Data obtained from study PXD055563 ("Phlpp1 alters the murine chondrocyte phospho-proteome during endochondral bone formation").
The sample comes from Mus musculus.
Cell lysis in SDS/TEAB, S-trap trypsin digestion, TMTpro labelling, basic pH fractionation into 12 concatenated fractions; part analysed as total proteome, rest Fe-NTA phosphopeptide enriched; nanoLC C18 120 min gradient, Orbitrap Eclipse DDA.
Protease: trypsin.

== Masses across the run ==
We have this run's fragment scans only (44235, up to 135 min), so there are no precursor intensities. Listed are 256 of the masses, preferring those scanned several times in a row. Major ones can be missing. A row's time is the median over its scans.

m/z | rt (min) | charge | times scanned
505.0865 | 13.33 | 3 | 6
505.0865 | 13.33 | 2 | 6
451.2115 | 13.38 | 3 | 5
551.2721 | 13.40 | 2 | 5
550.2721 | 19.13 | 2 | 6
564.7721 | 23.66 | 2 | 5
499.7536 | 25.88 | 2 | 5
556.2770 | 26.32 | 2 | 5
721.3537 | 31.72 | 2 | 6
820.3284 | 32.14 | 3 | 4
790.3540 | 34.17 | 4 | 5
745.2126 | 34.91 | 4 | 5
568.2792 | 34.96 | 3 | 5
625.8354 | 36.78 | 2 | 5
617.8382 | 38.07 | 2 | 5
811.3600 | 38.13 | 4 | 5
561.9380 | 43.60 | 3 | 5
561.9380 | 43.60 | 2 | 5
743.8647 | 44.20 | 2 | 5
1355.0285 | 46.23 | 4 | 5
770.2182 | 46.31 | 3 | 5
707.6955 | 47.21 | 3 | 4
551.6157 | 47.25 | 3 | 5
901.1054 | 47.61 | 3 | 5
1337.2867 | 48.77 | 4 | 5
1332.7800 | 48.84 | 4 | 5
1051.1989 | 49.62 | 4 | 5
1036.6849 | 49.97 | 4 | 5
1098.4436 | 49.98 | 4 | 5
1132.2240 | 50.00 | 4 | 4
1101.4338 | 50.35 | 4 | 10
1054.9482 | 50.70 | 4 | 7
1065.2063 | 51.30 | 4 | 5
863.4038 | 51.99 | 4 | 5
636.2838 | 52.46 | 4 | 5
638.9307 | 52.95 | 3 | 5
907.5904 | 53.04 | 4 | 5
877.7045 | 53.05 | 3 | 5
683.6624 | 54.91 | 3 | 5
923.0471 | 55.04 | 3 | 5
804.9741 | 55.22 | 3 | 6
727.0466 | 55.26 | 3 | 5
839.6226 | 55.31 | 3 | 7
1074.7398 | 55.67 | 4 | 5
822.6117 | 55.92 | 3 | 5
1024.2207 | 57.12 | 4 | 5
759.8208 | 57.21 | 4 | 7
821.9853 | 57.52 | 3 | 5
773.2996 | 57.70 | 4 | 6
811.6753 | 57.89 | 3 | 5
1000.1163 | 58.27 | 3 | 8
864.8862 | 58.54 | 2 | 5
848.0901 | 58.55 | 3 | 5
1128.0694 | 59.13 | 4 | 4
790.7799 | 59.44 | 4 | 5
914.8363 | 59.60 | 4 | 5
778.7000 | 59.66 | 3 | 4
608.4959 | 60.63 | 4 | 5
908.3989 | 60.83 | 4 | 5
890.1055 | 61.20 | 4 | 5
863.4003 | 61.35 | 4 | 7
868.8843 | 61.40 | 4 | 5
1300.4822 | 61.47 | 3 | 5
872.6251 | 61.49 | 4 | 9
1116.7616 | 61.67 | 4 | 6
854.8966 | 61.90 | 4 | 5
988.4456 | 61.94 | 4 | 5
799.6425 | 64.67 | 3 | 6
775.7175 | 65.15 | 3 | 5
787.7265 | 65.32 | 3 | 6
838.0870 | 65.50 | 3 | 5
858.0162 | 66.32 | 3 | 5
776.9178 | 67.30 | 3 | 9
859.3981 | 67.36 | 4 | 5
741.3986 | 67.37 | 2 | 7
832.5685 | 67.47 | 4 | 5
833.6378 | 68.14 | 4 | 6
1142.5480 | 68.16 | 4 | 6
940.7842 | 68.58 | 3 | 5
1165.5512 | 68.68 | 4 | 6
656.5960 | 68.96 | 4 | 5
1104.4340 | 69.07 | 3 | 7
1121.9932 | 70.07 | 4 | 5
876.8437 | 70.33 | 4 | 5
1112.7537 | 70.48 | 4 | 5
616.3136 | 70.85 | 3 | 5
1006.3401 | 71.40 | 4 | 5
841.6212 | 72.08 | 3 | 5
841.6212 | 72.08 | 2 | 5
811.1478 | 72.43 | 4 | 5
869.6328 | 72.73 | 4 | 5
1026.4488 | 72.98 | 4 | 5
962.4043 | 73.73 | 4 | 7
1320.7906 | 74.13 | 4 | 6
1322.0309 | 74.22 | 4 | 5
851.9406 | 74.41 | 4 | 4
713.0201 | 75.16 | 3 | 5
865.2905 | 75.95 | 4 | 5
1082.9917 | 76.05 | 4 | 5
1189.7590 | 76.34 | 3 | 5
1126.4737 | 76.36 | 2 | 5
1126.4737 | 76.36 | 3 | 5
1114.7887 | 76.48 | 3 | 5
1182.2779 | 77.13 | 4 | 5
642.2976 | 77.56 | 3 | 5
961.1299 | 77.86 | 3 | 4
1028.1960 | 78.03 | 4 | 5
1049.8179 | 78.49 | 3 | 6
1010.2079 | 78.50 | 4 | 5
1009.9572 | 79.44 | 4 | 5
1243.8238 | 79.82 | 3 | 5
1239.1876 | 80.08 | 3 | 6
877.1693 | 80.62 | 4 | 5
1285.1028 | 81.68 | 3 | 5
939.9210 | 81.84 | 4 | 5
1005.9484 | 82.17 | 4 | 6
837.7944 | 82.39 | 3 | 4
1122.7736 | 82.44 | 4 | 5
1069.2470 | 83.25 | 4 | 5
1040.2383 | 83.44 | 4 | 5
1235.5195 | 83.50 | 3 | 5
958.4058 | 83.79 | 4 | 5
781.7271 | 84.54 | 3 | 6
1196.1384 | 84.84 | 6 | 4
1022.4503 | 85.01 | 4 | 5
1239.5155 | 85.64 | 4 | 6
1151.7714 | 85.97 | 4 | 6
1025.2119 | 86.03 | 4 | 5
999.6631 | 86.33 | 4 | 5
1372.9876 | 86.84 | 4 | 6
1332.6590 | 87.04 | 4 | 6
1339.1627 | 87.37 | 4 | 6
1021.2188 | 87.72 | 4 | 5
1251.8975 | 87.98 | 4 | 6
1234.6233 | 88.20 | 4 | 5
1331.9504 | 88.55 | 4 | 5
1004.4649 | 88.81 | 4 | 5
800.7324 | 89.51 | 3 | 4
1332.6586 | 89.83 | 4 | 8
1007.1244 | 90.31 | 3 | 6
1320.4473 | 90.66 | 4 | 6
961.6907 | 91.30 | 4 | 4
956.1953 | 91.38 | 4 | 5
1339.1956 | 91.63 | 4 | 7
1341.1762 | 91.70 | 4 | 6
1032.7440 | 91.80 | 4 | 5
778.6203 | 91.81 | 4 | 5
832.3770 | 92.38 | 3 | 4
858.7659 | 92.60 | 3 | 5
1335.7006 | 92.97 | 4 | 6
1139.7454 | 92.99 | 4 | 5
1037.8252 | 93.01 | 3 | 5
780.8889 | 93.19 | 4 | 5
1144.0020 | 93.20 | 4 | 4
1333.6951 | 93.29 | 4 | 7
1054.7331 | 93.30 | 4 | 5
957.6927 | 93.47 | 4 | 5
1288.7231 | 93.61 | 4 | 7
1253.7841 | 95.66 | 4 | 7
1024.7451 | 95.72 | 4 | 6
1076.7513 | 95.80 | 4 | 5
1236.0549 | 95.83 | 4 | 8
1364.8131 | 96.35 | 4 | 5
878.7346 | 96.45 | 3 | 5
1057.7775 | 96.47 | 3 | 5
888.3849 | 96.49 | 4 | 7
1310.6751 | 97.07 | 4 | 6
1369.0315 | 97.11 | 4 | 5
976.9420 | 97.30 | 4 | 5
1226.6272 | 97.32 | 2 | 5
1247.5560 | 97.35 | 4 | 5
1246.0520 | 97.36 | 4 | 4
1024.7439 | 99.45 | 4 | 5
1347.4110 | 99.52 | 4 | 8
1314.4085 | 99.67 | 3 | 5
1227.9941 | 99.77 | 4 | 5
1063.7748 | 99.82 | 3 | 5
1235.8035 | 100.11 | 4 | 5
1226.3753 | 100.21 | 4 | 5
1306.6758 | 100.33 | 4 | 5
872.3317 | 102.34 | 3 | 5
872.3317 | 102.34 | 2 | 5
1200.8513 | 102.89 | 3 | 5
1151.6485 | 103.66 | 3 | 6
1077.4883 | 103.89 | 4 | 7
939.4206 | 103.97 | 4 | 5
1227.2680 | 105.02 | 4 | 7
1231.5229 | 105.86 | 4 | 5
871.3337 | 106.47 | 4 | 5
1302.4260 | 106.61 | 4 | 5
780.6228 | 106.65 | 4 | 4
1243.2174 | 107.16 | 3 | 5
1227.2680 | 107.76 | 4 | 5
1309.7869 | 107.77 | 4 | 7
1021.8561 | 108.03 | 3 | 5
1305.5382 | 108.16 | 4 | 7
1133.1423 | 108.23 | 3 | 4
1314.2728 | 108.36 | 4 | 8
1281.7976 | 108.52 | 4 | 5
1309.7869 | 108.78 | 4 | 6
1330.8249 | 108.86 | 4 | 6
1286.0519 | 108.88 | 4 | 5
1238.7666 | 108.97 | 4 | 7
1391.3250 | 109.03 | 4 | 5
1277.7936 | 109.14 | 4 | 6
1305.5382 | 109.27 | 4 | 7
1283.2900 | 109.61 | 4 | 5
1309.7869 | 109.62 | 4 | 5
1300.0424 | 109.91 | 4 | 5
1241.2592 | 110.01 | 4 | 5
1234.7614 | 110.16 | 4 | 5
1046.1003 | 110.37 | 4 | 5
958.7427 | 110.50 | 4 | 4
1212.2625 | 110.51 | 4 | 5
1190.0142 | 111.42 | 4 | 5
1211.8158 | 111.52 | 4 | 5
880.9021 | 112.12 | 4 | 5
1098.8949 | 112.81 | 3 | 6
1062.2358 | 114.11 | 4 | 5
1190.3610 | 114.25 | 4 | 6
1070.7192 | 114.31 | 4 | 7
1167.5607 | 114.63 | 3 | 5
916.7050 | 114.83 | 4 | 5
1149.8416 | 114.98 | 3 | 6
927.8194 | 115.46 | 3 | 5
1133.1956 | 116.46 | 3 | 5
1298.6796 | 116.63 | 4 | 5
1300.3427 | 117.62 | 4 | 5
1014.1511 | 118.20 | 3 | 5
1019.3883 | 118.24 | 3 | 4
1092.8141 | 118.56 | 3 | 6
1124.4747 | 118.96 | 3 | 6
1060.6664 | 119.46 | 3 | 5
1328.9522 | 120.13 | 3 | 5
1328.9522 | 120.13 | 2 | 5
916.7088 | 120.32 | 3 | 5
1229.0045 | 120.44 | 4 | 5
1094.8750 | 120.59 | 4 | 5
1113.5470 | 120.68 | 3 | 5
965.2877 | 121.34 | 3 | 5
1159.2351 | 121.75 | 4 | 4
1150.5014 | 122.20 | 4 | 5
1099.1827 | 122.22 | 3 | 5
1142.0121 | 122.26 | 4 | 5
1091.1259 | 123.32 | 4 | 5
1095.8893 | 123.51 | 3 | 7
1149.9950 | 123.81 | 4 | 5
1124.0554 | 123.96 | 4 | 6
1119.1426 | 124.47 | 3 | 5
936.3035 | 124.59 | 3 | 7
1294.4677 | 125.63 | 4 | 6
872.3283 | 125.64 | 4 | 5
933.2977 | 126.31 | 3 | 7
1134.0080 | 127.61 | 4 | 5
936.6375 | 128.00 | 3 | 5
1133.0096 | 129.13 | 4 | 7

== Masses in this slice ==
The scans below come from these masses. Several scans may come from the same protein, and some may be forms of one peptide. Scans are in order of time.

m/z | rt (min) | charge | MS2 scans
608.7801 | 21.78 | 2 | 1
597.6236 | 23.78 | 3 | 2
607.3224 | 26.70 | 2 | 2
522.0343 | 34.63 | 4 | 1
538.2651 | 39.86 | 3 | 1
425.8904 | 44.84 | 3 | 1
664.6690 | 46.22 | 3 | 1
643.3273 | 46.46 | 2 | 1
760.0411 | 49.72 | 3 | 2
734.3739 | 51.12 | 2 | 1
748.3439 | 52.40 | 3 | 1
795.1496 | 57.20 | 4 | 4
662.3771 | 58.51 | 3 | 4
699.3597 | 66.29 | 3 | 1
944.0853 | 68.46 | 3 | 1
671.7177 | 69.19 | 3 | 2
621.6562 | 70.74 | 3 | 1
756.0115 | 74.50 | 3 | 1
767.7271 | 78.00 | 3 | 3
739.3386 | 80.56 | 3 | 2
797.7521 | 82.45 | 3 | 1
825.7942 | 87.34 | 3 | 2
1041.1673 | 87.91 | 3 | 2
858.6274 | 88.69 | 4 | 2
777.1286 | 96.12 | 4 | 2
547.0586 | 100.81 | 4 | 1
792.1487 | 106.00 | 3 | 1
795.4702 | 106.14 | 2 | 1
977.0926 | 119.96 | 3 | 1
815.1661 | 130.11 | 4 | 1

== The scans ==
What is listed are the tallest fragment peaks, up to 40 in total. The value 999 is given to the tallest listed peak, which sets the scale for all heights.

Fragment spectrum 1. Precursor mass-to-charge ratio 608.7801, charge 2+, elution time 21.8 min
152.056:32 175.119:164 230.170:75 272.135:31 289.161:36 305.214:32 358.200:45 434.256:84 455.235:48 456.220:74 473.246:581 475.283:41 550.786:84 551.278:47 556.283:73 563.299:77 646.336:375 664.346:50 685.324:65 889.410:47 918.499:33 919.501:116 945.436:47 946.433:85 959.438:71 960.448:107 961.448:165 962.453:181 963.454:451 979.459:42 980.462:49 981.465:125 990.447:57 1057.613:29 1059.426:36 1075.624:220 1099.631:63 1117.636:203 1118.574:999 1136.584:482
Peak identities: 175.119: y1 +R, 289.161: y2 +N, 473.246: y4 +PS, 434.256: b1 +(tmtpro)-E, 563.299: b2 +E, 272.135: y2-NH3, 455.235: y4-H2O, 456.220: y4-NH3, 556.283: y5-H3PO4, 685.324: y6-H3PO4, 646.336: b3-H3PO4, 305.214: whole tag
Putative peptide: (tmtpro)-EET(ph)PSNR
Posterior probability: 0.99

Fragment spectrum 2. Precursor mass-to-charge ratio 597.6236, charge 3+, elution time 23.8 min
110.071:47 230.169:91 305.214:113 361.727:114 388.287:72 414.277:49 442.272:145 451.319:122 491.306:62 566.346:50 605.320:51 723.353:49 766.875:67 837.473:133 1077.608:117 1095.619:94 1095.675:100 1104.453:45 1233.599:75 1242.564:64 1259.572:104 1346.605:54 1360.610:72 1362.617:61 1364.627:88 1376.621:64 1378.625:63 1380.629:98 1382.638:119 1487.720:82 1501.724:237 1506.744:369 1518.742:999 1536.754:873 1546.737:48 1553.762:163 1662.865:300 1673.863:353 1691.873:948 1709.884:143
Peak identities: 451.319: y1 +K(tmtpro), 566.346: y2 +D, 361.727: y3 2+ +R, 837.473: y4 +D, 442.272: b1 +(tmtpro)-H, 1242.564: b8-H3PO4, 414.277: a1, 110.071: Imm-H, 305.214: whole tag
Putative peptide: (tmtpro)-HS(ph)SEEDRDK(tmtpro)
Posterior probability: 0.60
Next best: (tmtpro)-HSS(ph)EEDRDK(tmtpro) (0.30)

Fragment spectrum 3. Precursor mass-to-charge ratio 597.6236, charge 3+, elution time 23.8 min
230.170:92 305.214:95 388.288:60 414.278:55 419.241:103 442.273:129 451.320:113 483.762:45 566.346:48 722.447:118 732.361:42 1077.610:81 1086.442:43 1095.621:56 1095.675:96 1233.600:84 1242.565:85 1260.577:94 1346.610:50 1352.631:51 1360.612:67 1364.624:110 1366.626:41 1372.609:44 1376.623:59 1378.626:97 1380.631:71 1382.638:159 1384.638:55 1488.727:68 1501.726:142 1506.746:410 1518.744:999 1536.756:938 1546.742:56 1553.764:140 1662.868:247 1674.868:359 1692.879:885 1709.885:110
Peak identities: 451.320: y1 +K(tmtpro), 566.346: y2 +D, 722.447: y3 +R, 419.241: y4 2+ +D, 483.762: y5 2+ +E, 442.273: b1 +(tmtpro)-H, 1242.565: b8-H3PO4, 414.278: a1, 305.214: whole tag
Putative peptide: (tmtpro)-HS(ph)SEEDRDK(tmtpro)
Posterior probability: 0.60
Next best: (tmtpro)-HSS(ph)EEDRDK(tmtpro) (0.30)

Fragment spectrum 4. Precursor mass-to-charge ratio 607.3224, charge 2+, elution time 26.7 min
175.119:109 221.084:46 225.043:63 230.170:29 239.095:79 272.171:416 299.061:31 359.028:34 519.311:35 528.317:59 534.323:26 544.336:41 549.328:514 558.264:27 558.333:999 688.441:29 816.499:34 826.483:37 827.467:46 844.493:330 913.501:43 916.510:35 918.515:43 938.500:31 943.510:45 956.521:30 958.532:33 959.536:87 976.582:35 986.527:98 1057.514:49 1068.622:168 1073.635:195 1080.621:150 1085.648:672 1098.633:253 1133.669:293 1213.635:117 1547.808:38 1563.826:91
Peak identities: 175.119: y1 +R, 272.171: y2 +P, 688.441: b3 +(tmtpro)-RLN, 844.493: b5-H3PO4, 558.333: prec-H3PO4 2+, 1213.635: prec
Putative peptide: (tmtpro)-RLNSS(ph)PR
Posterior probability: 0.90

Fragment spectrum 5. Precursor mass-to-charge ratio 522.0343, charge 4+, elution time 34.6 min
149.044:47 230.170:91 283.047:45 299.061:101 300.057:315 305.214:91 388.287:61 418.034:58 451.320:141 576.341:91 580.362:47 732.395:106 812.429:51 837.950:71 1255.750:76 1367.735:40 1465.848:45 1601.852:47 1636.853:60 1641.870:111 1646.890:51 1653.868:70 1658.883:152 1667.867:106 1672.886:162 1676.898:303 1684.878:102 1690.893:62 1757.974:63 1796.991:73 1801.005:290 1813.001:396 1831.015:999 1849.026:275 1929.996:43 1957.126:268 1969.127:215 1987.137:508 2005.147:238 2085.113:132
Peak identities: 451.320: y1 +K(tmtpro), 580.362: y2 +E, 1255.750: y6, 576.341: b2 +(tmtpro)-RD, 732.395: b4-H3PO4, 2085.113: prec, 305.214: whole tag
Putative peptide: (tmtpro)-RDSS(ph)GGK(tmtpro)EEK(tmtpro)
Posterior probability: 0.60
Next best: (tmtpro)-RDS(ph)SGGK(tmtpro)EEK(tmtpro) (0.30)

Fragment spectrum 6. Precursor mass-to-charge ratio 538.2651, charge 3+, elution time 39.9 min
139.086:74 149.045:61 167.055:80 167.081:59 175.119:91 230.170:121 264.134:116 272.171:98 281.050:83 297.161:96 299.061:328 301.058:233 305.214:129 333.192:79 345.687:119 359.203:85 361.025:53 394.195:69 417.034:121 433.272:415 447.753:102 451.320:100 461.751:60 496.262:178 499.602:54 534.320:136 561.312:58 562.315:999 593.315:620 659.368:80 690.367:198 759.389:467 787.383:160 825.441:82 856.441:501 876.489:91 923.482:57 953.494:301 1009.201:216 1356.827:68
Peak identities: 175.119: y1 +R, 272.171: y2 +P, 359.203: y3 +S, 496.262: y4 +H, 593.315: y5 +P, 297.161: y5 2+, 690.367: y6 +P, 345.687: y6 2+, 433.272: b1 +(tmtpro)-Q, 562.315: b2 +E, 659.368: b3 +P, 759.389: y7-H3PO4, 856.441: y8-H3PO4, 953.494: y9-H3PO4, 825.441: b5-H3PO4, 534.320: a2, 305.214: whole tag
Putative peptide: (tmtpro)-QEPPS(ph)PPHSPR
Posterior probability: 0.99

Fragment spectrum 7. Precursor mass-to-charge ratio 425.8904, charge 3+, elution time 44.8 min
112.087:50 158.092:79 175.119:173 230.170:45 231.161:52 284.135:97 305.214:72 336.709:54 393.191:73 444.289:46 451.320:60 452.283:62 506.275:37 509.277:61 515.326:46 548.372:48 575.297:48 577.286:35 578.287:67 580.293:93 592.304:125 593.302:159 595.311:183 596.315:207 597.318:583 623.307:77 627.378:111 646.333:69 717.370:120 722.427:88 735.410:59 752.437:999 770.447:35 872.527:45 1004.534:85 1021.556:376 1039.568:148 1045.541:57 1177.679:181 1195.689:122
Peak identities: 175.119: y1 +R, 393.191: y3 +SM, 506.275: y4 +L, 231.161: b1 2+ +(tmtpro)-R, 158.092: y1-NH3, 575.297: y5-H3PO4, 646.333: y6-H3PO4, 717.370: y7-H3PO4, 515.326: b2-NH3, 336.709: b4-H3PO4 2+, 872.527: b6-H3PO4, 112.087: Imm-R-NH3, 305.214: whole tag
Putative peptide: (tmtpro)-RAAS(ph)LSMR
Posterior probability: 0.99

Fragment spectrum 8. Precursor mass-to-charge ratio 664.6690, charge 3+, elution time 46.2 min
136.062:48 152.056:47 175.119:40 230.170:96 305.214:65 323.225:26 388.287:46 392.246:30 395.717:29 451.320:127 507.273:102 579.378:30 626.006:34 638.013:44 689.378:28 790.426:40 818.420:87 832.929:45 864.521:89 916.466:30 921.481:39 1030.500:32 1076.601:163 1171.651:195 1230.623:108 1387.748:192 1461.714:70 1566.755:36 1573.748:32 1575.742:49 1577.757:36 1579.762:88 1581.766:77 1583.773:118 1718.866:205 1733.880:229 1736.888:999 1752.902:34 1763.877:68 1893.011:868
Peak identities: 451.320: y1 +K(tmtpro), 579.378: y2 +Q, 864.521: y4 +RE, 1076.601: y6 +PD, 392.246: b1 +(tmtpro)-S, 507.273: b2 +D, 1387.748: y9-H3PO4, 689.378: b4-H3PO4, 818.420: b5-H3PO4, 1030.500: b7-H3PO4, 305.214: whole tag
Putative peptide: (tmtpro)-SDIS(ph)EPDREQK(tmtpro)
Posterior probability: 0.99

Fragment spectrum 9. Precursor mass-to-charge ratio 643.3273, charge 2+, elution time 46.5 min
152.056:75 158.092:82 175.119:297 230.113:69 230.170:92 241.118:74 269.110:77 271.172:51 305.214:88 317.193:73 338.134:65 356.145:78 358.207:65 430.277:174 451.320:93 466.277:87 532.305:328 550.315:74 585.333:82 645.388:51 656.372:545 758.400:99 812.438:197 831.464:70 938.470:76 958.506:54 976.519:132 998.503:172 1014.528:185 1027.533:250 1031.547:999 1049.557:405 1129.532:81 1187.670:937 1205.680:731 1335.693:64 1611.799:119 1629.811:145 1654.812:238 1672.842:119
Peak identities: 175.119: y1 +R, 317.193: y3 +AA, 430.277: y4 +L, 656.372: y6 +PE, 158.092: y1-NH3, 532.305: b3-H3PO4, 758.400: b5-H3PO4, 305.214: whole tag
Putative peptide: (tmtpro)-TGS(ph)PELAAR
Posterior probability: 0.90
Next best: (tmtpro)-T(ph)GSPELAAR (0.10)

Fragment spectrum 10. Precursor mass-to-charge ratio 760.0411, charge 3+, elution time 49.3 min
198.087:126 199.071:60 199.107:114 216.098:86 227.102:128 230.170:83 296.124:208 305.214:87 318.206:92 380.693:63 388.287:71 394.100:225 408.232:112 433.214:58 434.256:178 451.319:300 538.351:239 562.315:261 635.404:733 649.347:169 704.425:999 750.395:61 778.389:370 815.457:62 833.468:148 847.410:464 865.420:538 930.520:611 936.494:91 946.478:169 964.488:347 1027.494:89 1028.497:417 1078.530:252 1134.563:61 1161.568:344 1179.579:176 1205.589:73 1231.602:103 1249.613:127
Peak identities: 451.319: y1 +K(tmtpro), 538.351: y2 +S, 635.404: y3 +P, 318.206: y3 2+, 1028.497: y6 +PES(ph), 434.256: b1 +(tmtpro)-E, 562.315: b2 +Q, 649.347: b3 +S, 778.389: b4 +E, 865.420: b5 +S, 964.488: b6 +V, 1078.530: b7 +N, 1179.579: b8 +T, 704.425: y4-H3PO4, 833.468: y5-H3PO4, 930.520: y6-H3PO4, 847.410: b5-H2O, 946.478: b6-H2O, 1161.568: b8-H2O, 750.395: a4, 936.494: a6, 198.087: int. QS-H2O, 199.107: int. PE-CO, 216.098: int. QS, 227.102: int. PE, 394.100: int. PES(ph), 305.214: whole tag
Putative peptide: (tmtpro)-EQSESVNTAPES(ph)PSK(tmtpro)
Posterior probability: 0.99

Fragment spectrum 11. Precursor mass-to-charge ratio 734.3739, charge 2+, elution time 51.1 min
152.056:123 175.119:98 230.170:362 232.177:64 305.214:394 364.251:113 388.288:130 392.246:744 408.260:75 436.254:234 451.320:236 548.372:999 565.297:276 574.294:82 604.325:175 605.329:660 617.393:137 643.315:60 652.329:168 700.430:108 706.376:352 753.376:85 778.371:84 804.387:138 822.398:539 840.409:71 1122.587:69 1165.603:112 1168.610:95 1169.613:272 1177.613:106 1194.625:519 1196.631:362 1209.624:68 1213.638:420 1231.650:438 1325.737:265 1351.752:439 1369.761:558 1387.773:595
Peak identities: 451.320: y1 +K(tmtpro), 548.372: y2 +P, 436.254: b1 +(tmtpro)-M, 565.297: b2 +E, 652.329: b3 +S, 753.376: b4 +T, 617.393: y3-H3PO4, 822.398: b5-H3PO4, 408.260: a1, 305.214: whole tag
Putative peptide: (tmtpro)-MESTS(ph)PK(tmtpro)
Posterior probability: 0.99

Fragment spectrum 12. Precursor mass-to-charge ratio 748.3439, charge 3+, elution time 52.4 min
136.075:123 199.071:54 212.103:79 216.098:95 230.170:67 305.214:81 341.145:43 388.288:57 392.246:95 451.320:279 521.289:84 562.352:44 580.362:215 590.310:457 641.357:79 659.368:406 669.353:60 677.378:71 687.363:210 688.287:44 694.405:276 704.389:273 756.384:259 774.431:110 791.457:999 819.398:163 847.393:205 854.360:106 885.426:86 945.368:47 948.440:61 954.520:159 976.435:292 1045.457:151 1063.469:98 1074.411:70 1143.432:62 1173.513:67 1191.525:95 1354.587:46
Peak identities: 451.320: y1 +K(tmtpro), 580.362: y2 +E, 694.405: y3 +N, 791.457: y4 +P, 954.520: y5 +Y, 392.246: b1 +(tmtpro)-S, 521.289: b2 +E, 688.287: b3 +S(ph), 945.368: b5 +PC(cam), 1074.411: b6 +E, 562.352: y2-H2O, 677.378: y3-NH3, 774.431: y4-NH3, 590.310: b3-H3PO4, 687.363: b4-H3PO4, 847.393: b5-H3PO4, 976.435: b6-H3PO4, 1063.469: b7-H3PO4, 1143.432: b7-H2O, 1191.525: b8-H3PO4, 1354.587: b9-H3PO4, 212.103: int. PN, 216.098: int. SQ, 341.145: int. PNE, 136.075: Imm-Y, 305.214: whole tag
Putative peptide: (tmtpro)-SES(ph)PC(cam)ESQYPNEK(tmtpro)
Posterior probability: 0.99

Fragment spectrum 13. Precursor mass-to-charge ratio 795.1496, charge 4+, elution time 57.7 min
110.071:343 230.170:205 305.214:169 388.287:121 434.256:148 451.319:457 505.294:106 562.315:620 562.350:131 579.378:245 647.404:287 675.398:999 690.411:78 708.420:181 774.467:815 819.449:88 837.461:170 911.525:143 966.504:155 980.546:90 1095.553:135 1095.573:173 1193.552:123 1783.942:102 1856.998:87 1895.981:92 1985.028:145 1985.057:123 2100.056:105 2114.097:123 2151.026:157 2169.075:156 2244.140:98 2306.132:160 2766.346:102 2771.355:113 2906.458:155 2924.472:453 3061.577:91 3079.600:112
Peak identities: 451.319: y1 +K(tmtpro), 579.378: y2 +Q, 708.420: y3 +E, 837.461: y4 +E, 966.504: y5 +E, 1095.553: y6 +E, 1985.028: y11, 2100.056: y12 +D, 434.256: b1 +(tmtpro)-E, 505.294: b2 +A, 562.315: b3 +G, 675.398: b4 +I, 774.467: b5 +V, 911.525: b6 +H, 1193.552: b8 +S(ph)D, 562.350: y2-NH3, 690.411: y3-H2O, 819.449: y4-H2O, 1895.981: y10-H2O, 2169.075: y13-H3PO4, 2306.132: y14-H3PO4, 980.546: b7-H3PO4, 1095.573: b8-H3PO4, 1856.998: b12-H3PO4, 1985.057: b13-H3PO4, 2114.097: b14-H3PO4, 647.404: a4, 110.071: Imm-H, 305.214: whole tag
Putative peptide: (tmtpro)-EAGIVHS(ph)DAEK(tmtpro)EQEEEEQK(tmtpro)
Posterior probability: 0.99

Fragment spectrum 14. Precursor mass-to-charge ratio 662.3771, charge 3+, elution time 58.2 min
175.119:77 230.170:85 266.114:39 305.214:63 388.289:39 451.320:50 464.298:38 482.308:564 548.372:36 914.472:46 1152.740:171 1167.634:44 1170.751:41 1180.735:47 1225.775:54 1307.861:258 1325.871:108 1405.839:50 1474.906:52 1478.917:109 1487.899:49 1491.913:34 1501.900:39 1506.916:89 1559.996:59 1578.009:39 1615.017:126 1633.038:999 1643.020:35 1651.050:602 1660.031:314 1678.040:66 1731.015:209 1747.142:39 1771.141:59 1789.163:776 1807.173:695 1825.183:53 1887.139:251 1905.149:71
Peak identities: 175.119: y1 +R, 482.308: y4 +PPL, 464.298: y4-H2O, 1405.839: b4-H3PO4, 305.214: whole tag
Putative peptide: (tmtpro)-K(tmtpro)S(ph)K(tmtpro)S(ph)PPLR
Posterior probability: 0.50

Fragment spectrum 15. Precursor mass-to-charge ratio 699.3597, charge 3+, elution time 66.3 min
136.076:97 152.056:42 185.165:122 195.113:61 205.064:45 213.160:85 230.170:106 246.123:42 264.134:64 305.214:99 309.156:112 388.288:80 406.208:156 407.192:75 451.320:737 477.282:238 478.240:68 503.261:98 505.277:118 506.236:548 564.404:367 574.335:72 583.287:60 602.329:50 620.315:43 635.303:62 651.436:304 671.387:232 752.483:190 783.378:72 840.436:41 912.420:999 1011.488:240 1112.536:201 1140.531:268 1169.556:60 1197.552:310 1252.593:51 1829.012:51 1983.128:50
Peak identities: 451.320: y1 +K(tmtpro), 564.404: y2 +L, 651.436: y3 +S, 752.483: y4 +T, 506.236: b4, 912.420: b8, 1011.488: b9 +V, 1140.531: b10 +E, 1197.552: b11 +G, 478.240: a4, 1112.536: a10, 1169.556: a11, 195.113: int. PP, 205.064: int. GM(ox), 407.192: int. PPPD, 635.303: int. PPPDVE, 136.076: Imm-Y, 305.214: whole tag
Putative peptide: (ac)-SYGRPPPDVEGM(ox)TSLK(tmtpro)
Posterior probability: 0.99

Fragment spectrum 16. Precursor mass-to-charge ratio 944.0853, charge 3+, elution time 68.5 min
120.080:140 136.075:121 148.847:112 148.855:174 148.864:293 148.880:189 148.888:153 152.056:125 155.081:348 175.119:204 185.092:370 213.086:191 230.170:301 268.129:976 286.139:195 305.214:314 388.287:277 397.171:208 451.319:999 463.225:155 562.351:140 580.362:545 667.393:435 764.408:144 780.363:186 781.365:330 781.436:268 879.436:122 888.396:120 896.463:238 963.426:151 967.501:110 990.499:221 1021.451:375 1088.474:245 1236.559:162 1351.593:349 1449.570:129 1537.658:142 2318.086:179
Peak identities: 451.319: y1 +K(tmtpro), 580.362: y2 +E, 667.393: y3 +S, 781.436: y4 +N, 896.463: y5 +D, 967.501: y6 +A, 185.092: b2 +(ac)-AA, 286.139: b3 +T, 562.351: y2-H2O, 764.408: y4-NH3, 879.436: y5-NH3, 2318.086: y18-H3PO4, 268.129: b3-H2O, 397.171: b4-H2O, 305.214: whole tag
Putative peptide: (ac)-AATEPPS(ph)LREQAEMDDADNSEK(tmtpro)
Posterior probability: 0.90

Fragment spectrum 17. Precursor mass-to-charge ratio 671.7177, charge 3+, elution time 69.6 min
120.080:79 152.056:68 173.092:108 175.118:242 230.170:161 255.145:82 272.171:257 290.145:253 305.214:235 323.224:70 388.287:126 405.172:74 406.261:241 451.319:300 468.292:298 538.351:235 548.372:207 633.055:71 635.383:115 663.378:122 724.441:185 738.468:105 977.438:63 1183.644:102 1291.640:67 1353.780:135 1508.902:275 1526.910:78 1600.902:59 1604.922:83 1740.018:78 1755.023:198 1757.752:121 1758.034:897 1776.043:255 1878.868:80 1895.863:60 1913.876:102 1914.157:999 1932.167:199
Peak identities: 175.118: y1 +R, 272.171: y2 +P, 468.292: y4 +PV, 406.261: b1 +(tmtpro)-T, 255.145: y2-NH3, 724.441: b9-H3PO4 2+, 305.214: whole tag
Putative peptide: (tmtpro)-TPVSGSLK(tmtpro)S(ph)PVPR
Posterior probability: 0.70
Next best: (tmtpro)-TPVS(ph)GSLK(tmtpro)SPVPR (0.10); (tmtpro)-TPVSGS(ph)LK(tmtpro)SPVPR (0.10)

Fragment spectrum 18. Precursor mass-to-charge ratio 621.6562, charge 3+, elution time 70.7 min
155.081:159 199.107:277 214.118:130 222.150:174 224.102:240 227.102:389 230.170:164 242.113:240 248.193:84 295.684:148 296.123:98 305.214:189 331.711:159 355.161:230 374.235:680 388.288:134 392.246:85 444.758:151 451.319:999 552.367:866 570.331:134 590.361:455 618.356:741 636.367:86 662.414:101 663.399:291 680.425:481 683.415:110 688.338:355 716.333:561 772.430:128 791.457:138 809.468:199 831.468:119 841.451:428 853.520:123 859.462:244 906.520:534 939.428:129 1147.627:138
Peak identities: 451.319: y1 +K(tmtpro), 552.367: y2 +T, 680.425: y3 +Q, 809.468: y4 +E, 906.520: y5 +P, 1147.627: y8 +PGS, 716.333: b3 +(tmtpro)-S(ph)PF, 662.414: y3-H2O, 663.399: y3-NH3, 331.711: y3-H2O 2+, 791.457: y4-H2O, 444.758: y5-H2O 2+, 618.356: b3-H3PO4, 772.430: b5-H3PO4, 859.462: b6-H3PO4, 939.428: b6-H2O, 688.338: a3, 155.081: int. PG, 199.107: int. PE-CO, 224.102: int. PGS-H2O, 227.102: int. PE, 242.113: int. PGS, 355.161: int. PEQ, 305.214: whole tag
Putative peptide: (tmtpro)-S(ph)PFPGSPEQTK(tmtpro)
Posterior probability: 0.99

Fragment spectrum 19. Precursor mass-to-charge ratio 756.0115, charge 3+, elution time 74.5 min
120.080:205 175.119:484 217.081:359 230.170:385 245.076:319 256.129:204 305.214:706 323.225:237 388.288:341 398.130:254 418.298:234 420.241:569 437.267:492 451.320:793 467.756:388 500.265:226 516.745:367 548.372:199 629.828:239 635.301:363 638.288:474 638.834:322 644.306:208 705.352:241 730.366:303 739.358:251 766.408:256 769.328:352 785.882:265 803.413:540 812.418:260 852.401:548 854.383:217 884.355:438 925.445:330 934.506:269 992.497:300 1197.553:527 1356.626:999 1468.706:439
Peak identities: 420.241: b1 +(tmtpro)-D, 516.745: b6 2+, 644.306: b9 2+ +PSA, 852.401: b13 2+, 934.506: b6-H3PO4, 467.756: b6-H3PO4 2+, 635.301: b9-H2O 2+, 1356.626: b10-H2O, 638.834: b10-H3PO4 2+, 785.882: b12-H2O 2+, 803.413: b13-H3PO4 2+, 925.445: b15-H3PO4 2+, 256.129: int. PSA, 120.080: Imm-F, 305.214: whole tag
Putative peptide: (tmtpro)-DFAARS(ph)PSASITDEDSNV
Posterior probability: 0.90

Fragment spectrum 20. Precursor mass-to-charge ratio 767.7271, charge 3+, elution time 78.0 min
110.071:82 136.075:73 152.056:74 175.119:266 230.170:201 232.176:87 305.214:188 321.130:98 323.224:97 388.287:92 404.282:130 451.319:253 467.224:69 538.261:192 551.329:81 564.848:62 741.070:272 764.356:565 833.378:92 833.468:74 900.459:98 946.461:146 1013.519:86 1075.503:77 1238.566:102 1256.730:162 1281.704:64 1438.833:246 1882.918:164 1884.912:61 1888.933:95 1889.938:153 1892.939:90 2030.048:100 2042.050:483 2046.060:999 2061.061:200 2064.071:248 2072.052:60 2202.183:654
Peak identities: 175.119: y1 +R, 467.224: y3 +YE, 538.261: y4 +A, 764.356: y6 +PE, 404.282: b1 +(tmtpro)-V, 564.848: b4 2+ +EK(tmtpro)Y, 833.378: y7-H3PO4, 946.461: y8-H3PO4, 1075.503: y9-H3PO4, 1238.566: y10-H3PO4, 900.459: y12-H3PO4 2+, 833.468: b9-H3PO4 2+, 136.075: Imm-Y, 305.214: whole tag
Putative peptide: (tmtpro)-VEK(tmtpro)YEIS(ph)PEAYER
Posterior probability: 0.99

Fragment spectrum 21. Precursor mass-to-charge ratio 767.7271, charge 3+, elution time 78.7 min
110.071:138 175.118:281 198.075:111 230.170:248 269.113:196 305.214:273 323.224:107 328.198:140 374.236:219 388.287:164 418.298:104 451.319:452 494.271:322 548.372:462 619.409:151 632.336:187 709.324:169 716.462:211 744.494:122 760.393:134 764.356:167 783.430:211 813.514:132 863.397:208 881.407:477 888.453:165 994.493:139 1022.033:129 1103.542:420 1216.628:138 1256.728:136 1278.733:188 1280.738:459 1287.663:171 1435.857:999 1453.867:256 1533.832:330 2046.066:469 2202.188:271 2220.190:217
Peak identities: 175.118: y1 +R, 764.356: y6, 760.393: b7-H2O 2+, 305.214: whole tag
Putative peptide: (tmtpro)-VEK(tmtpro)YEIS(ph)PEAYER
Posterior probability: 0.40
Next best: (tmtpro)-VEK(tmtpro)Y(ph)EISPEAYER (0.20)

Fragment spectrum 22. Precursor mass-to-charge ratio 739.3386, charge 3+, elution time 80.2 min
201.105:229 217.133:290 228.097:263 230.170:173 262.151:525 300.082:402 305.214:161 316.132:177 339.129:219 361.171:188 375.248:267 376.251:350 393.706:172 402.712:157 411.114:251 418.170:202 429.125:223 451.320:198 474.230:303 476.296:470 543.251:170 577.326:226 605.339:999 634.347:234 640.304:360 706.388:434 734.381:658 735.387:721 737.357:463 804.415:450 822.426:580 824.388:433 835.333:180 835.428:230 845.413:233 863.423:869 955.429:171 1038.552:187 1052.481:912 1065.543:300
Peak identities: 262.151: y2 +SR, 474.230: y4 +PD, 835.333: y7 +PPS(ph), 418.170: y7 2+, 577.326: b3 +(tmtpro)-GSQ, 634.347: b4 +G, 822.426: b6 +TS, 543.251: y5-H3PO4, 640.304: y6-H3PO4, 737.357: y7-H3PO4, 824.388: y8-H3PO4, 955.429: y9-H3PO4, 1052.481: y10-H3PO4, 804.415: b6-H2O, 316.132: int. PMS, 305.214: whole tag
Putative peptide: (tmtpro)-GSQGTSPFPMSPPS(ph)PDSR
Posterior probability: 0.99

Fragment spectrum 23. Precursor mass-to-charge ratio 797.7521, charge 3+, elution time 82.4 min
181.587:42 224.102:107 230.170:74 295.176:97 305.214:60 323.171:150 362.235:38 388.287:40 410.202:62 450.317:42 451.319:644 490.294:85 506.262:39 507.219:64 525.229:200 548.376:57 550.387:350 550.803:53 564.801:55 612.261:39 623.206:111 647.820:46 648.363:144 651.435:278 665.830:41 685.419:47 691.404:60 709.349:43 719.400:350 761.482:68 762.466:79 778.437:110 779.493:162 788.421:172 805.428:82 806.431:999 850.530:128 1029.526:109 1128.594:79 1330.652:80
Peak identities: 451.319: y1 +K(tmtpro), 550.387: y2 +V, 651.435: y3 +T, 779.493: y4 +Q, 850.530: y5 +A, 362.235: b1 +(tmtpro)-G, 490.294: b2 +Q, 648.363: b4 +GT, 719.400: b5 +A, 806.431: b6 +S, 761.482: y4-H2O, 762.466: y4-NH3, 788.421: b6-H2O, 1029.526: b9-H3PO4, 1128.594: b10-H3PO4, 1330.652: b12-H3PO4, 691.404: a5, 778.437: a6, 623.206: int. PGS(ph)VSD, 305.214: whole tag
Putative peptide: (tmtpro)-GQGTASPGS(ph)VSDLAQTVK(tmtpro)
Posterior probability: 0.90
Next best: (tmtpro)-GQGTASPGSVS(ph)DLAQTVK(tmtpro) (0.05)

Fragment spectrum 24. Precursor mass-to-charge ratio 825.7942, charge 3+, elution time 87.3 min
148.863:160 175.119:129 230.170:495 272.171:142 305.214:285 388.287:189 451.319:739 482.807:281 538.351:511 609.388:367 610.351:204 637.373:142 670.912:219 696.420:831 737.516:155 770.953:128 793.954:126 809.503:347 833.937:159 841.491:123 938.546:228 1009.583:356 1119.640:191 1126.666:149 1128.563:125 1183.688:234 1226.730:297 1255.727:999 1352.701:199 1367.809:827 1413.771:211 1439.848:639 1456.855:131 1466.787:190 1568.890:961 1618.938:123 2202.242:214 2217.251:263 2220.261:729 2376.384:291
Peak identities: 451.319: y1 +K(tmtpro), 538.351: y2 +S, 609.388: y3 +A, 696.420: y4 +S, 809.503: y5 +I, 938.546: y6 +E, 1009.583: y7 +A, 737.516: b1 +(tmtpro)-K(tmtpro), 1466.787: b8, 833.937: b10 2+ +AE, 482.807: b4-H3PO4 2+, 1255.727: b7-H3PO4, 1439.848: b9-H3PO4, 1568.890: b10-H3PO4, 841.491: b11-H3PO4 2+, 305.214: whole tag
Putative peptide: (tmtpro)-K(tmtpro)TGS(ph)YGALAEISASK(tmtpro)
Posterior probability: 0.85
Next best: (tmtpro)-K(tmtpro)T(ph)GSYGALAEISASK(tmtpro) (0.10)

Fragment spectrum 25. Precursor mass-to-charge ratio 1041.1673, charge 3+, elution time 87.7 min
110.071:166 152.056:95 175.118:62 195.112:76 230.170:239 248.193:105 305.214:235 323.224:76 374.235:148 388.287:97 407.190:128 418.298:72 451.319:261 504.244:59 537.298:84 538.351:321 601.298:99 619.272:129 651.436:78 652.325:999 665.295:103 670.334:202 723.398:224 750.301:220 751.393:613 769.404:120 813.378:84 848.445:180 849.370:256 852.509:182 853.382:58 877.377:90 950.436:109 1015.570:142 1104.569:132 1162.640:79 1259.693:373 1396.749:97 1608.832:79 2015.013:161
Peak identities: 451.319: y1 +K(tmtpro), 538.351: y2 +S, 651.436: y3 +I, 852.509: y5 +SN, 1015.570: y6 +Y, 1162.640: y7 +F, 1259.693: y8 +P, 1396.749: y9 +H, 1608.832: y11 +PD, 750.301: b3 +(tmtpro)-S(ph)YD, 849.370: b4 +V, 374.235: y4-H2O 2+, 2015.013: y15-CH4SO, 537.298: b2-H3PO4, 652.325: b3-H3PO4, 751.393: b4-H3PO4, 848.445: b5-H3PO4, 195.112: int. PP, 665.295: int. PPPPM(ox)E, 110.071: Imm-H, 305.214: whole tag
Putative peptide: (tmtpro)-S(ph)YDVPPPPM(ox)EPDHPFYSNISK(tmtpro)
Posterior probability: 0.99

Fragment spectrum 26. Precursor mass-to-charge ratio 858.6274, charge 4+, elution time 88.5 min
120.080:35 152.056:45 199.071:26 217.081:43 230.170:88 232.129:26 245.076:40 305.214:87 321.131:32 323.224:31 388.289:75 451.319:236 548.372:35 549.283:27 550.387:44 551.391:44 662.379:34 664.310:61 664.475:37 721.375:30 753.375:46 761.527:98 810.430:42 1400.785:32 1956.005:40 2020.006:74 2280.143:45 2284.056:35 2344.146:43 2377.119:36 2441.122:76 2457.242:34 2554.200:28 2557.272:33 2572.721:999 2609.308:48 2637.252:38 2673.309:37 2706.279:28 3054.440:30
Peak identities: 232.129: y2 +NV, 549.283: b2 +(tmtpro)-ED, 664.310: b3 +D, 753.375: b7 2+, 2020.006: b12-H3PO4, 2284.056: b14-H3PO4, 120.080: Imm-F, 305.214: whole tag
Putative peptide: (tmtpro)-EDDM(ox)FK(tmtpro)DFAARS(ph)PS(ph)ASITDEDSNV
Posterior probability: 0.40
Next best: (tmtpro)-EDDM(ox)FK(tmtpro)DFAARS(ph)PSASITDEDS(ph)NV (0.15); (tmtpro)-EDDM(ox)FK(tmtpro)DFAARS(ph)PSAS(ph)ITDEDSNV (0.15); (tmtpro)-EDDM(ox)FK(tmtpro)DFAARS(ph)PSASIT(ph)DEDSNV (0.05)

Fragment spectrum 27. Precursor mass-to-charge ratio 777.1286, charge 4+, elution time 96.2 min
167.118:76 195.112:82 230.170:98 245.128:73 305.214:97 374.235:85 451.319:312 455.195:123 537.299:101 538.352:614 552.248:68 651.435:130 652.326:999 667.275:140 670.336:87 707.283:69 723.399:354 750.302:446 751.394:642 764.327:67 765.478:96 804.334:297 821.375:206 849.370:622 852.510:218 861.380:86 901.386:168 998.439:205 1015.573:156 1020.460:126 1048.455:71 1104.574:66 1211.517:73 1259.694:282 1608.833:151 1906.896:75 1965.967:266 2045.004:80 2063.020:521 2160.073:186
Against scan 25, this peptide measures about 15.99 Da lighter. Recurring here: scan 25's b4, y1, y2, y3, y5, y6, y8 and y11.
Peak identities: 451.319: y1 +K(tmtpro), 538.352: y2 +S, 651.435: y3 +I, 765.478: y4 +N, 852.510: y5 +S, 1015.573: y6 +Y, 1259.694: y8 +PF, 1608.833: y11 +PDH, 1965.967: y14 +PME, 2063.020: y15 +P, 2160.073: y16 +P, 750.302: b3 +(tmtpro)-S(ph)YD, 849.370: b4 +V, 374.235: y4-H2O 2+, 2045.004: y15-H2O, 537.299: b2-H3PO4, 652.326: b3-H3PO4, 751.394: b4-H3PO4, 821.375: a4, 167.118: int. PP-CO, 195.112: int. PP, 245.128: int. PF, 455.195: int. PPME, 552.248: int. PPPME, 667.275: int. PPMEPD, 707.283: int. PMEPDH, 305.214: whole tag
Putative peptide: (tmtpro)-S(ph)YDVPPPPMEPDHPFYSNISK(tmtpro)
Posterior probability: 0.99

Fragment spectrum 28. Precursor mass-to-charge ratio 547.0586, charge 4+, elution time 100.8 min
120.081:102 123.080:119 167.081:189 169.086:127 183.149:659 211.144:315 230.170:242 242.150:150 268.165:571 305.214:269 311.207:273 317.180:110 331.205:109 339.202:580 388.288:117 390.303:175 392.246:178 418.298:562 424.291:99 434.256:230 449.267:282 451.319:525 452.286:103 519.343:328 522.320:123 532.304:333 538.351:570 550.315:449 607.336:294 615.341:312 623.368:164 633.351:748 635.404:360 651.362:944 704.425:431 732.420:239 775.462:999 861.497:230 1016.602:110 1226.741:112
Peak identities: 451.319: y1 +K(tmtpro), 538.351: y2 +S, 635.404: y3 +P, 392.246: b1 +(tmtpro)-S, 449.267: b2 +G, 550.315: b3 +T, 651.362: b4 +T, 861.497: b6 +PL, 704.425: y4-H3PO4, 775.462: y5-H3PO4, 1016.602: y8-H3PO4, 1226.741: y10-H3PO4, 532.304: b3-H2O, 633.351: b4-H2O, 522.320: a3, 623.368: a4, 183.149: int. PL-CO, 211.144: int. PL, 242.150: int. LGA, 268.165: int. PLG, 339.202: int. PLGA, 452.286: int. PLGAI, 305.214: whole tag
Putative peptide: (tmtpro)-SGTTPLPLGAIAS(ph)PSK(tmtpro)
Posterior probability: 0.99

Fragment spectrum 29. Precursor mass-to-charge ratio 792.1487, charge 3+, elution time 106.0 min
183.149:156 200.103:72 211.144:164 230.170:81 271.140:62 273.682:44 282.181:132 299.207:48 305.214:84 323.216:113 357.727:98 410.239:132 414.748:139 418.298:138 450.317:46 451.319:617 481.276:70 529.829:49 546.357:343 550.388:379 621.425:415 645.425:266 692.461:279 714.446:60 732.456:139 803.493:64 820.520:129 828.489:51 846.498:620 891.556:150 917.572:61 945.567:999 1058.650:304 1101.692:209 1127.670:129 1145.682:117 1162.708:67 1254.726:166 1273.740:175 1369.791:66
Peak identities: 451.319: y1 +K(tmtpro), 550.388: y2 +V, 621.425: y3 +A, 692.461: y4 +A, 820.520: y5 +Q, 891.556: y6 +A, 1101.692: y8 +PL, 418.298: b1 +(tmtpro)-L, 546.357: b2 +Q, 645.425: b3 +V, 732.456: b4 +S, 846.498: b5 +N, 945.567: b6 +V, 1058.650: b7 +L, 1145.682: b8 +S, 1273.740: b9 +Q, 803.493: y5-NH3, 714.446: b4-H2O, 828.489: b5-H2O, 1127.670: b8-H2O, 917.572: a6, 183.149: int. PL-CO, 200.103: int. AQ, 211.144: int. PL, 271.140: int. AQA, 282.181: int. PLA, 410.239: int. QPLA, 481.276: int. PLAQA, 305.214: whole tag
Putative peptide: (tmtpro)-LQVSNVLSQPLAQAAVK(tmtpro)
Posterior probability: 0.99

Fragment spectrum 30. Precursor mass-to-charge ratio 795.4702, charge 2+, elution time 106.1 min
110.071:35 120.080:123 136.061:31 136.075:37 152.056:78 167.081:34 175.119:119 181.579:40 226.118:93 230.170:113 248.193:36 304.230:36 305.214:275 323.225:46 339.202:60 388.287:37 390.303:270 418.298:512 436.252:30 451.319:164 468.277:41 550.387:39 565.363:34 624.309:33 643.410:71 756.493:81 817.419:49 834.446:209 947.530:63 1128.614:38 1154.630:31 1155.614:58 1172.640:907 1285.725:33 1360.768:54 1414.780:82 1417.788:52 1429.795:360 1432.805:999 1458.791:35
Peak identities: 175.119: y1 +R, 624.309: y5, 834.446: y7 +PI, 947.530: y8 +L, 1172.640: y10 +PQ, 418.298: b1 +(tmtpro)-L, 643.410: b3 +PQ, 756.493: b4 +L, 817.419: y7-NH3, 1154.630: y10-H2O, 1155.614: y10-NH3, 390.303: a1, 226.118: int. PQ, 339.202: int. PQL, 436.252: int. PQLP, 120.080: Imm-F, 305.214: whole tag
Putative peptide: (tmtpro)-LPQLPITNFSR
Posterior probability: 0.99

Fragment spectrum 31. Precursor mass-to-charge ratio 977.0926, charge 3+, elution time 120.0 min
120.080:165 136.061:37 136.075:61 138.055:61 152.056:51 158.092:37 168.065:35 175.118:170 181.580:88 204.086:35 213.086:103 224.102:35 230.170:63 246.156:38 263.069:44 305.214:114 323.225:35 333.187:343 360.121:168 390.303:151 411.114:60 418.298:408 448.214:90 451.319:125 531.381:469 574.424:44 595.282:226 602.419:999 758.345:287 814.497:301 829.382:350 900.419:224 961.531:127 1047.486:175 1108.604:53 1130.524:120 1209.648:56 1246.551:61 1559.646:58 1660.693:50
Peak identities: 175.118: y1 +R, 246.156: y2 +A, 333.187: y3 +S, 448.214: y4 +D, 595.282: y5 +F, 758.345: y6 +Y, 829.382: y7 +A, 900.419: y8 +A, 1047.486: y9 +F, 418.298: b1 +(tmtpro)-I, 531.381: b2 +L, 602.419: b3 +A, 814.497: b5 +PD, 961.531: b6 +M(ox), 1108.604: b7 +F, 1209.648: b8 +T, 158.092: y1-NH3, 1130.524: y10-CH4SO, 390.303: a1, 574.424: a3, 213.086: int. PD, 263.069: int. DM(ox), 360.121: int. PDM(ox), 120.080: Imm-F, 136.075: Imm-Y, 305.214: whole tag
Putative peptide: (tmtpro)-ILAPDM(ox)FTES(ph)DDM(ox)FAAYFDSAR
Posterior probability: 0.98

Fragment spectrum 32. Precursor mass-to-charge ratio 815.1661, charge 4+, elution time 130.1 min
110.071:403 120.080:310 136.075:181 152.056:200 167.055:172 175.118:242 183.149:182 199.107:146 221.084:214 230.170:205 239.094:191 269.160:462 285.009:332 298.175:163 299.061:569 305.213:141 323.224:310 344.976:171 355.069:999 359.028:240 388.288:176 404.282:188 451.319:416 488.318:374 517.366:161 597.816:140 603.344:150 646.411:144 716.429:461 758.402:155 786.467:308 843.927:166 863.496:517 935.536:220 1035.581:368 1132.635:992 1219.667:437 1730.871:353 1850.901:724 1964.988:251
Peak identities: 175.118: y1 +R, 488.318: y4 +SIL, 603.344: y5 +D, 716.429: y6 +I, 863.496: y7 +F, 1035.581: y9 +TA, 1132.635: y10 +P, 1219.667: y11 +S, 404.282: b1 +(tmtpro)-V, 517.366: b2 +L, 646.411: b3 +E, 597.816: b8 2+, 786.467: b5-H3PO4, 1730.871: b14-H3PO4, 199.107: int. TP, 298.175: int. PLS, 120.080: Imm-F, 305.213: whole tag
Putative peptide: (tmtpro)-VLEAS(ph)PGRPSSM(ox)DTPLSPTAFIDSILR
Posterior probability: 0.95

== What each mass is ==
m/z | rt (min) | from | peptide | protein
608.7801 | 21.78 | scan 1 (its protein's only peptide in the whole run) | (tmtpro)-EET(ph)PSNR | Gbf1 (rests on one peptide)
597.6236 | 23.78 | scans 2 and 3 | (tmtpro)-HS(ph)SEEDRDK(tmtpro) (site uncertain) | Prp4k
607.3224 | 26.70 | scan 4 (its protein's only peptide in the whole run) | (tmtpro)-RLNSS(ph)PR | Rps6kb2 (rests on one peptide)
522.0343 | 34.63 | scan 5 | (tmtpro)-RDSS(ph)GGK(tmtpro)EEK(tmtpro) (site uncertain) | Thoc2
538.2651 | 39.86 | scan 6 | (tmtpro)-QEPPS(ph)PPHSPR | Hsf1
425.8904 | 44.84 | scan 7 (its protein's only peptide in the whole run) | (tmtpro)-RAAS(ph)LSMR | Bnip3l (rests on one peptide)
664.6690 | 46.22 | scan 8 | (tmtpro)-SDIS(ph)EPDREQK(tmtpro) | Thoc2
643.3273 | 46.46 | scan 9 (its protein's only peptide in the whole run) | (tmtpro)-TGS(ph)PELAAR (site uncertain) | Igsf9b (rests on one peptide)
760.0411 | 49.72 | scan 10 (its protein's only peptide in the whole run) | (tmtpro)-EQSESVNTAPES(ph)PSK(tmtpro) | Brap (rests on one peptide)
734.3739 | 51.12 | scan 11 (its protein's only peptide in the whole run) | (tmtpro)-MESTS(ph)PK(tmtpro) | Kdm5c (rests on one peptide)
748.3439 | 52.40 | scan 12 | (tmtpro)-SES(ph)PC(cam)ESQYPNEK(tmtpro) | Thoc2
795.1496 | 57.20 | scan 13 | (tmtpro)-EAGIVHS(ph)DAEK(tmtpro)EQEEEEQK(tmtpro) | Pnn
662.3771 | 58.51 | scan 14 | (tmtpro)-K(tmtpro)S(ph)K(tmtpro)S(ph)PPLR (uncertain) | Prp4k, if the peptide is right
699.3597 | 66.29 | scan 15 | (ac)-SYGRPPPDVEGM(ox)TSLK(tmtpro) | Srsf2
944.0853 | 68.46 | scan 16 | (ac)-AATEPPS(ph)LREQAEMDDADNSEK(tmtpro) | Prp4k
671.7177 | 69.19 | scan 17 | (tmtpro)-TPVSGSLK(tmtpro)S(ph)PVPR (site uncertain) | Thoc2
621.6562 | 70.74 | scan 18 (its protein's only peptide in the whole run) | (tmtpro)-S(ph)PFPGSPEQTK(tmtpro) | Wdr4 (rests on one peptide)
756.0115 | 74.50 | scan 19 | (tmtpro)-DFAARS(ph)PSASITDEDSNV | Ppfibp1
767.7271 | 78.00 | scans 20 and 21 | (tmtpro)-VEK(tmtpro)YEIS(ph)PEAYER | Tbcb
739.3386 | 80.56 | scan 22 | (tmtpro)-GSQGTSPFPMSPPS(ph)PDSR | Ppfibp1
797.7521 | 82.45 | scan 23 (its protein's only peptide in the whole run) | (tmtpro)-GQGTASPGS(ph)VSDLAQTVK(tmtpro) (site uncertain) | Adcy9 (rests on one peptide)
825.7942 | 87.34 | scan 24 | (tmtpro)-K(tmtpro)TGS(ph)YGALAEISASK(tmtpro) (site uncertain) | Ppp1r12a
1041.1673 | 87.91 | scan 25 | (tmtpro)-S(ph)YDVPPPPM(ox)EPDHPFYSNISK(tmtpro) | Pgam1
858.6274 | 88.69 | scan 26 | (tmtpro)-EDDM(ox)FK(tmtpro)DFAARS(ph)PS(ph)ASITDEDSNV (only a guess) | Ppfibp1, if the peptide is right
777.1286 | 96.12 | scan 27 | (tmtpro)-S(ph)YDVPPPPMEPDHPFYSNISK(tmtpro) | Pgam1
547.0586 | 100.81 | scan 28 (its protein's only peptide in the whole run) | (tmtpro)-SGTTPLPLGAIAS(ph)PSK(tmtpro) | Znf385b (rests on one peptide)
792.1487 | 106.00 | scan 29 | (tmtpro)-LQVSNVLSQPLAQAAVK(tmtpro) | Rpn2
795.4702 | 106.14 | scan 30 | (tmtpro)-LPQLPITNFSR | Flna
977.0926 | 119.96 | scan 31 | (tmtpro)-ILAPDM(ox)FTES(ph)DDM(ox)FAAYFDSAR | Prp4k
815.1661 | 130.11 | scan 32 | (tmtpro)-VLEAS(ph)PGRPSSM(ox)DTPLSPTAFIDSILR | Hsf1

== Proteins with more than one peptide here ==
- Scans 2, 3, 16 and 31: 3 peptides of Serine/threonine-protein kinase PRP4 homolog (Prp4k, Q61136). These scans cover residues 2-23, 60-68 and 627-648 of its 1007 residues. Scan 14 may belong here too.
- Scans 5, 8, 12 and 17: 4 peptides of THO complex subunit 2 (Thoc2, B1AZI6). These scans cover residues 1385-1408, 1514-1526 and 1575-1584 of its 1594 residues.
- Scans 6 and 32: 2 peptides of Heat shock factor protein 1 (Hsf1, P38532). These scans cover residues 299-336 of its 525 residues.
- Scans 19 and 22: 2 peptides of Liprin-beta-1 (Ppfibp1, Q8C8U0). These scans cover residues 525-542 and 952-969 of its 969 residues. Scan 26 may belong here too.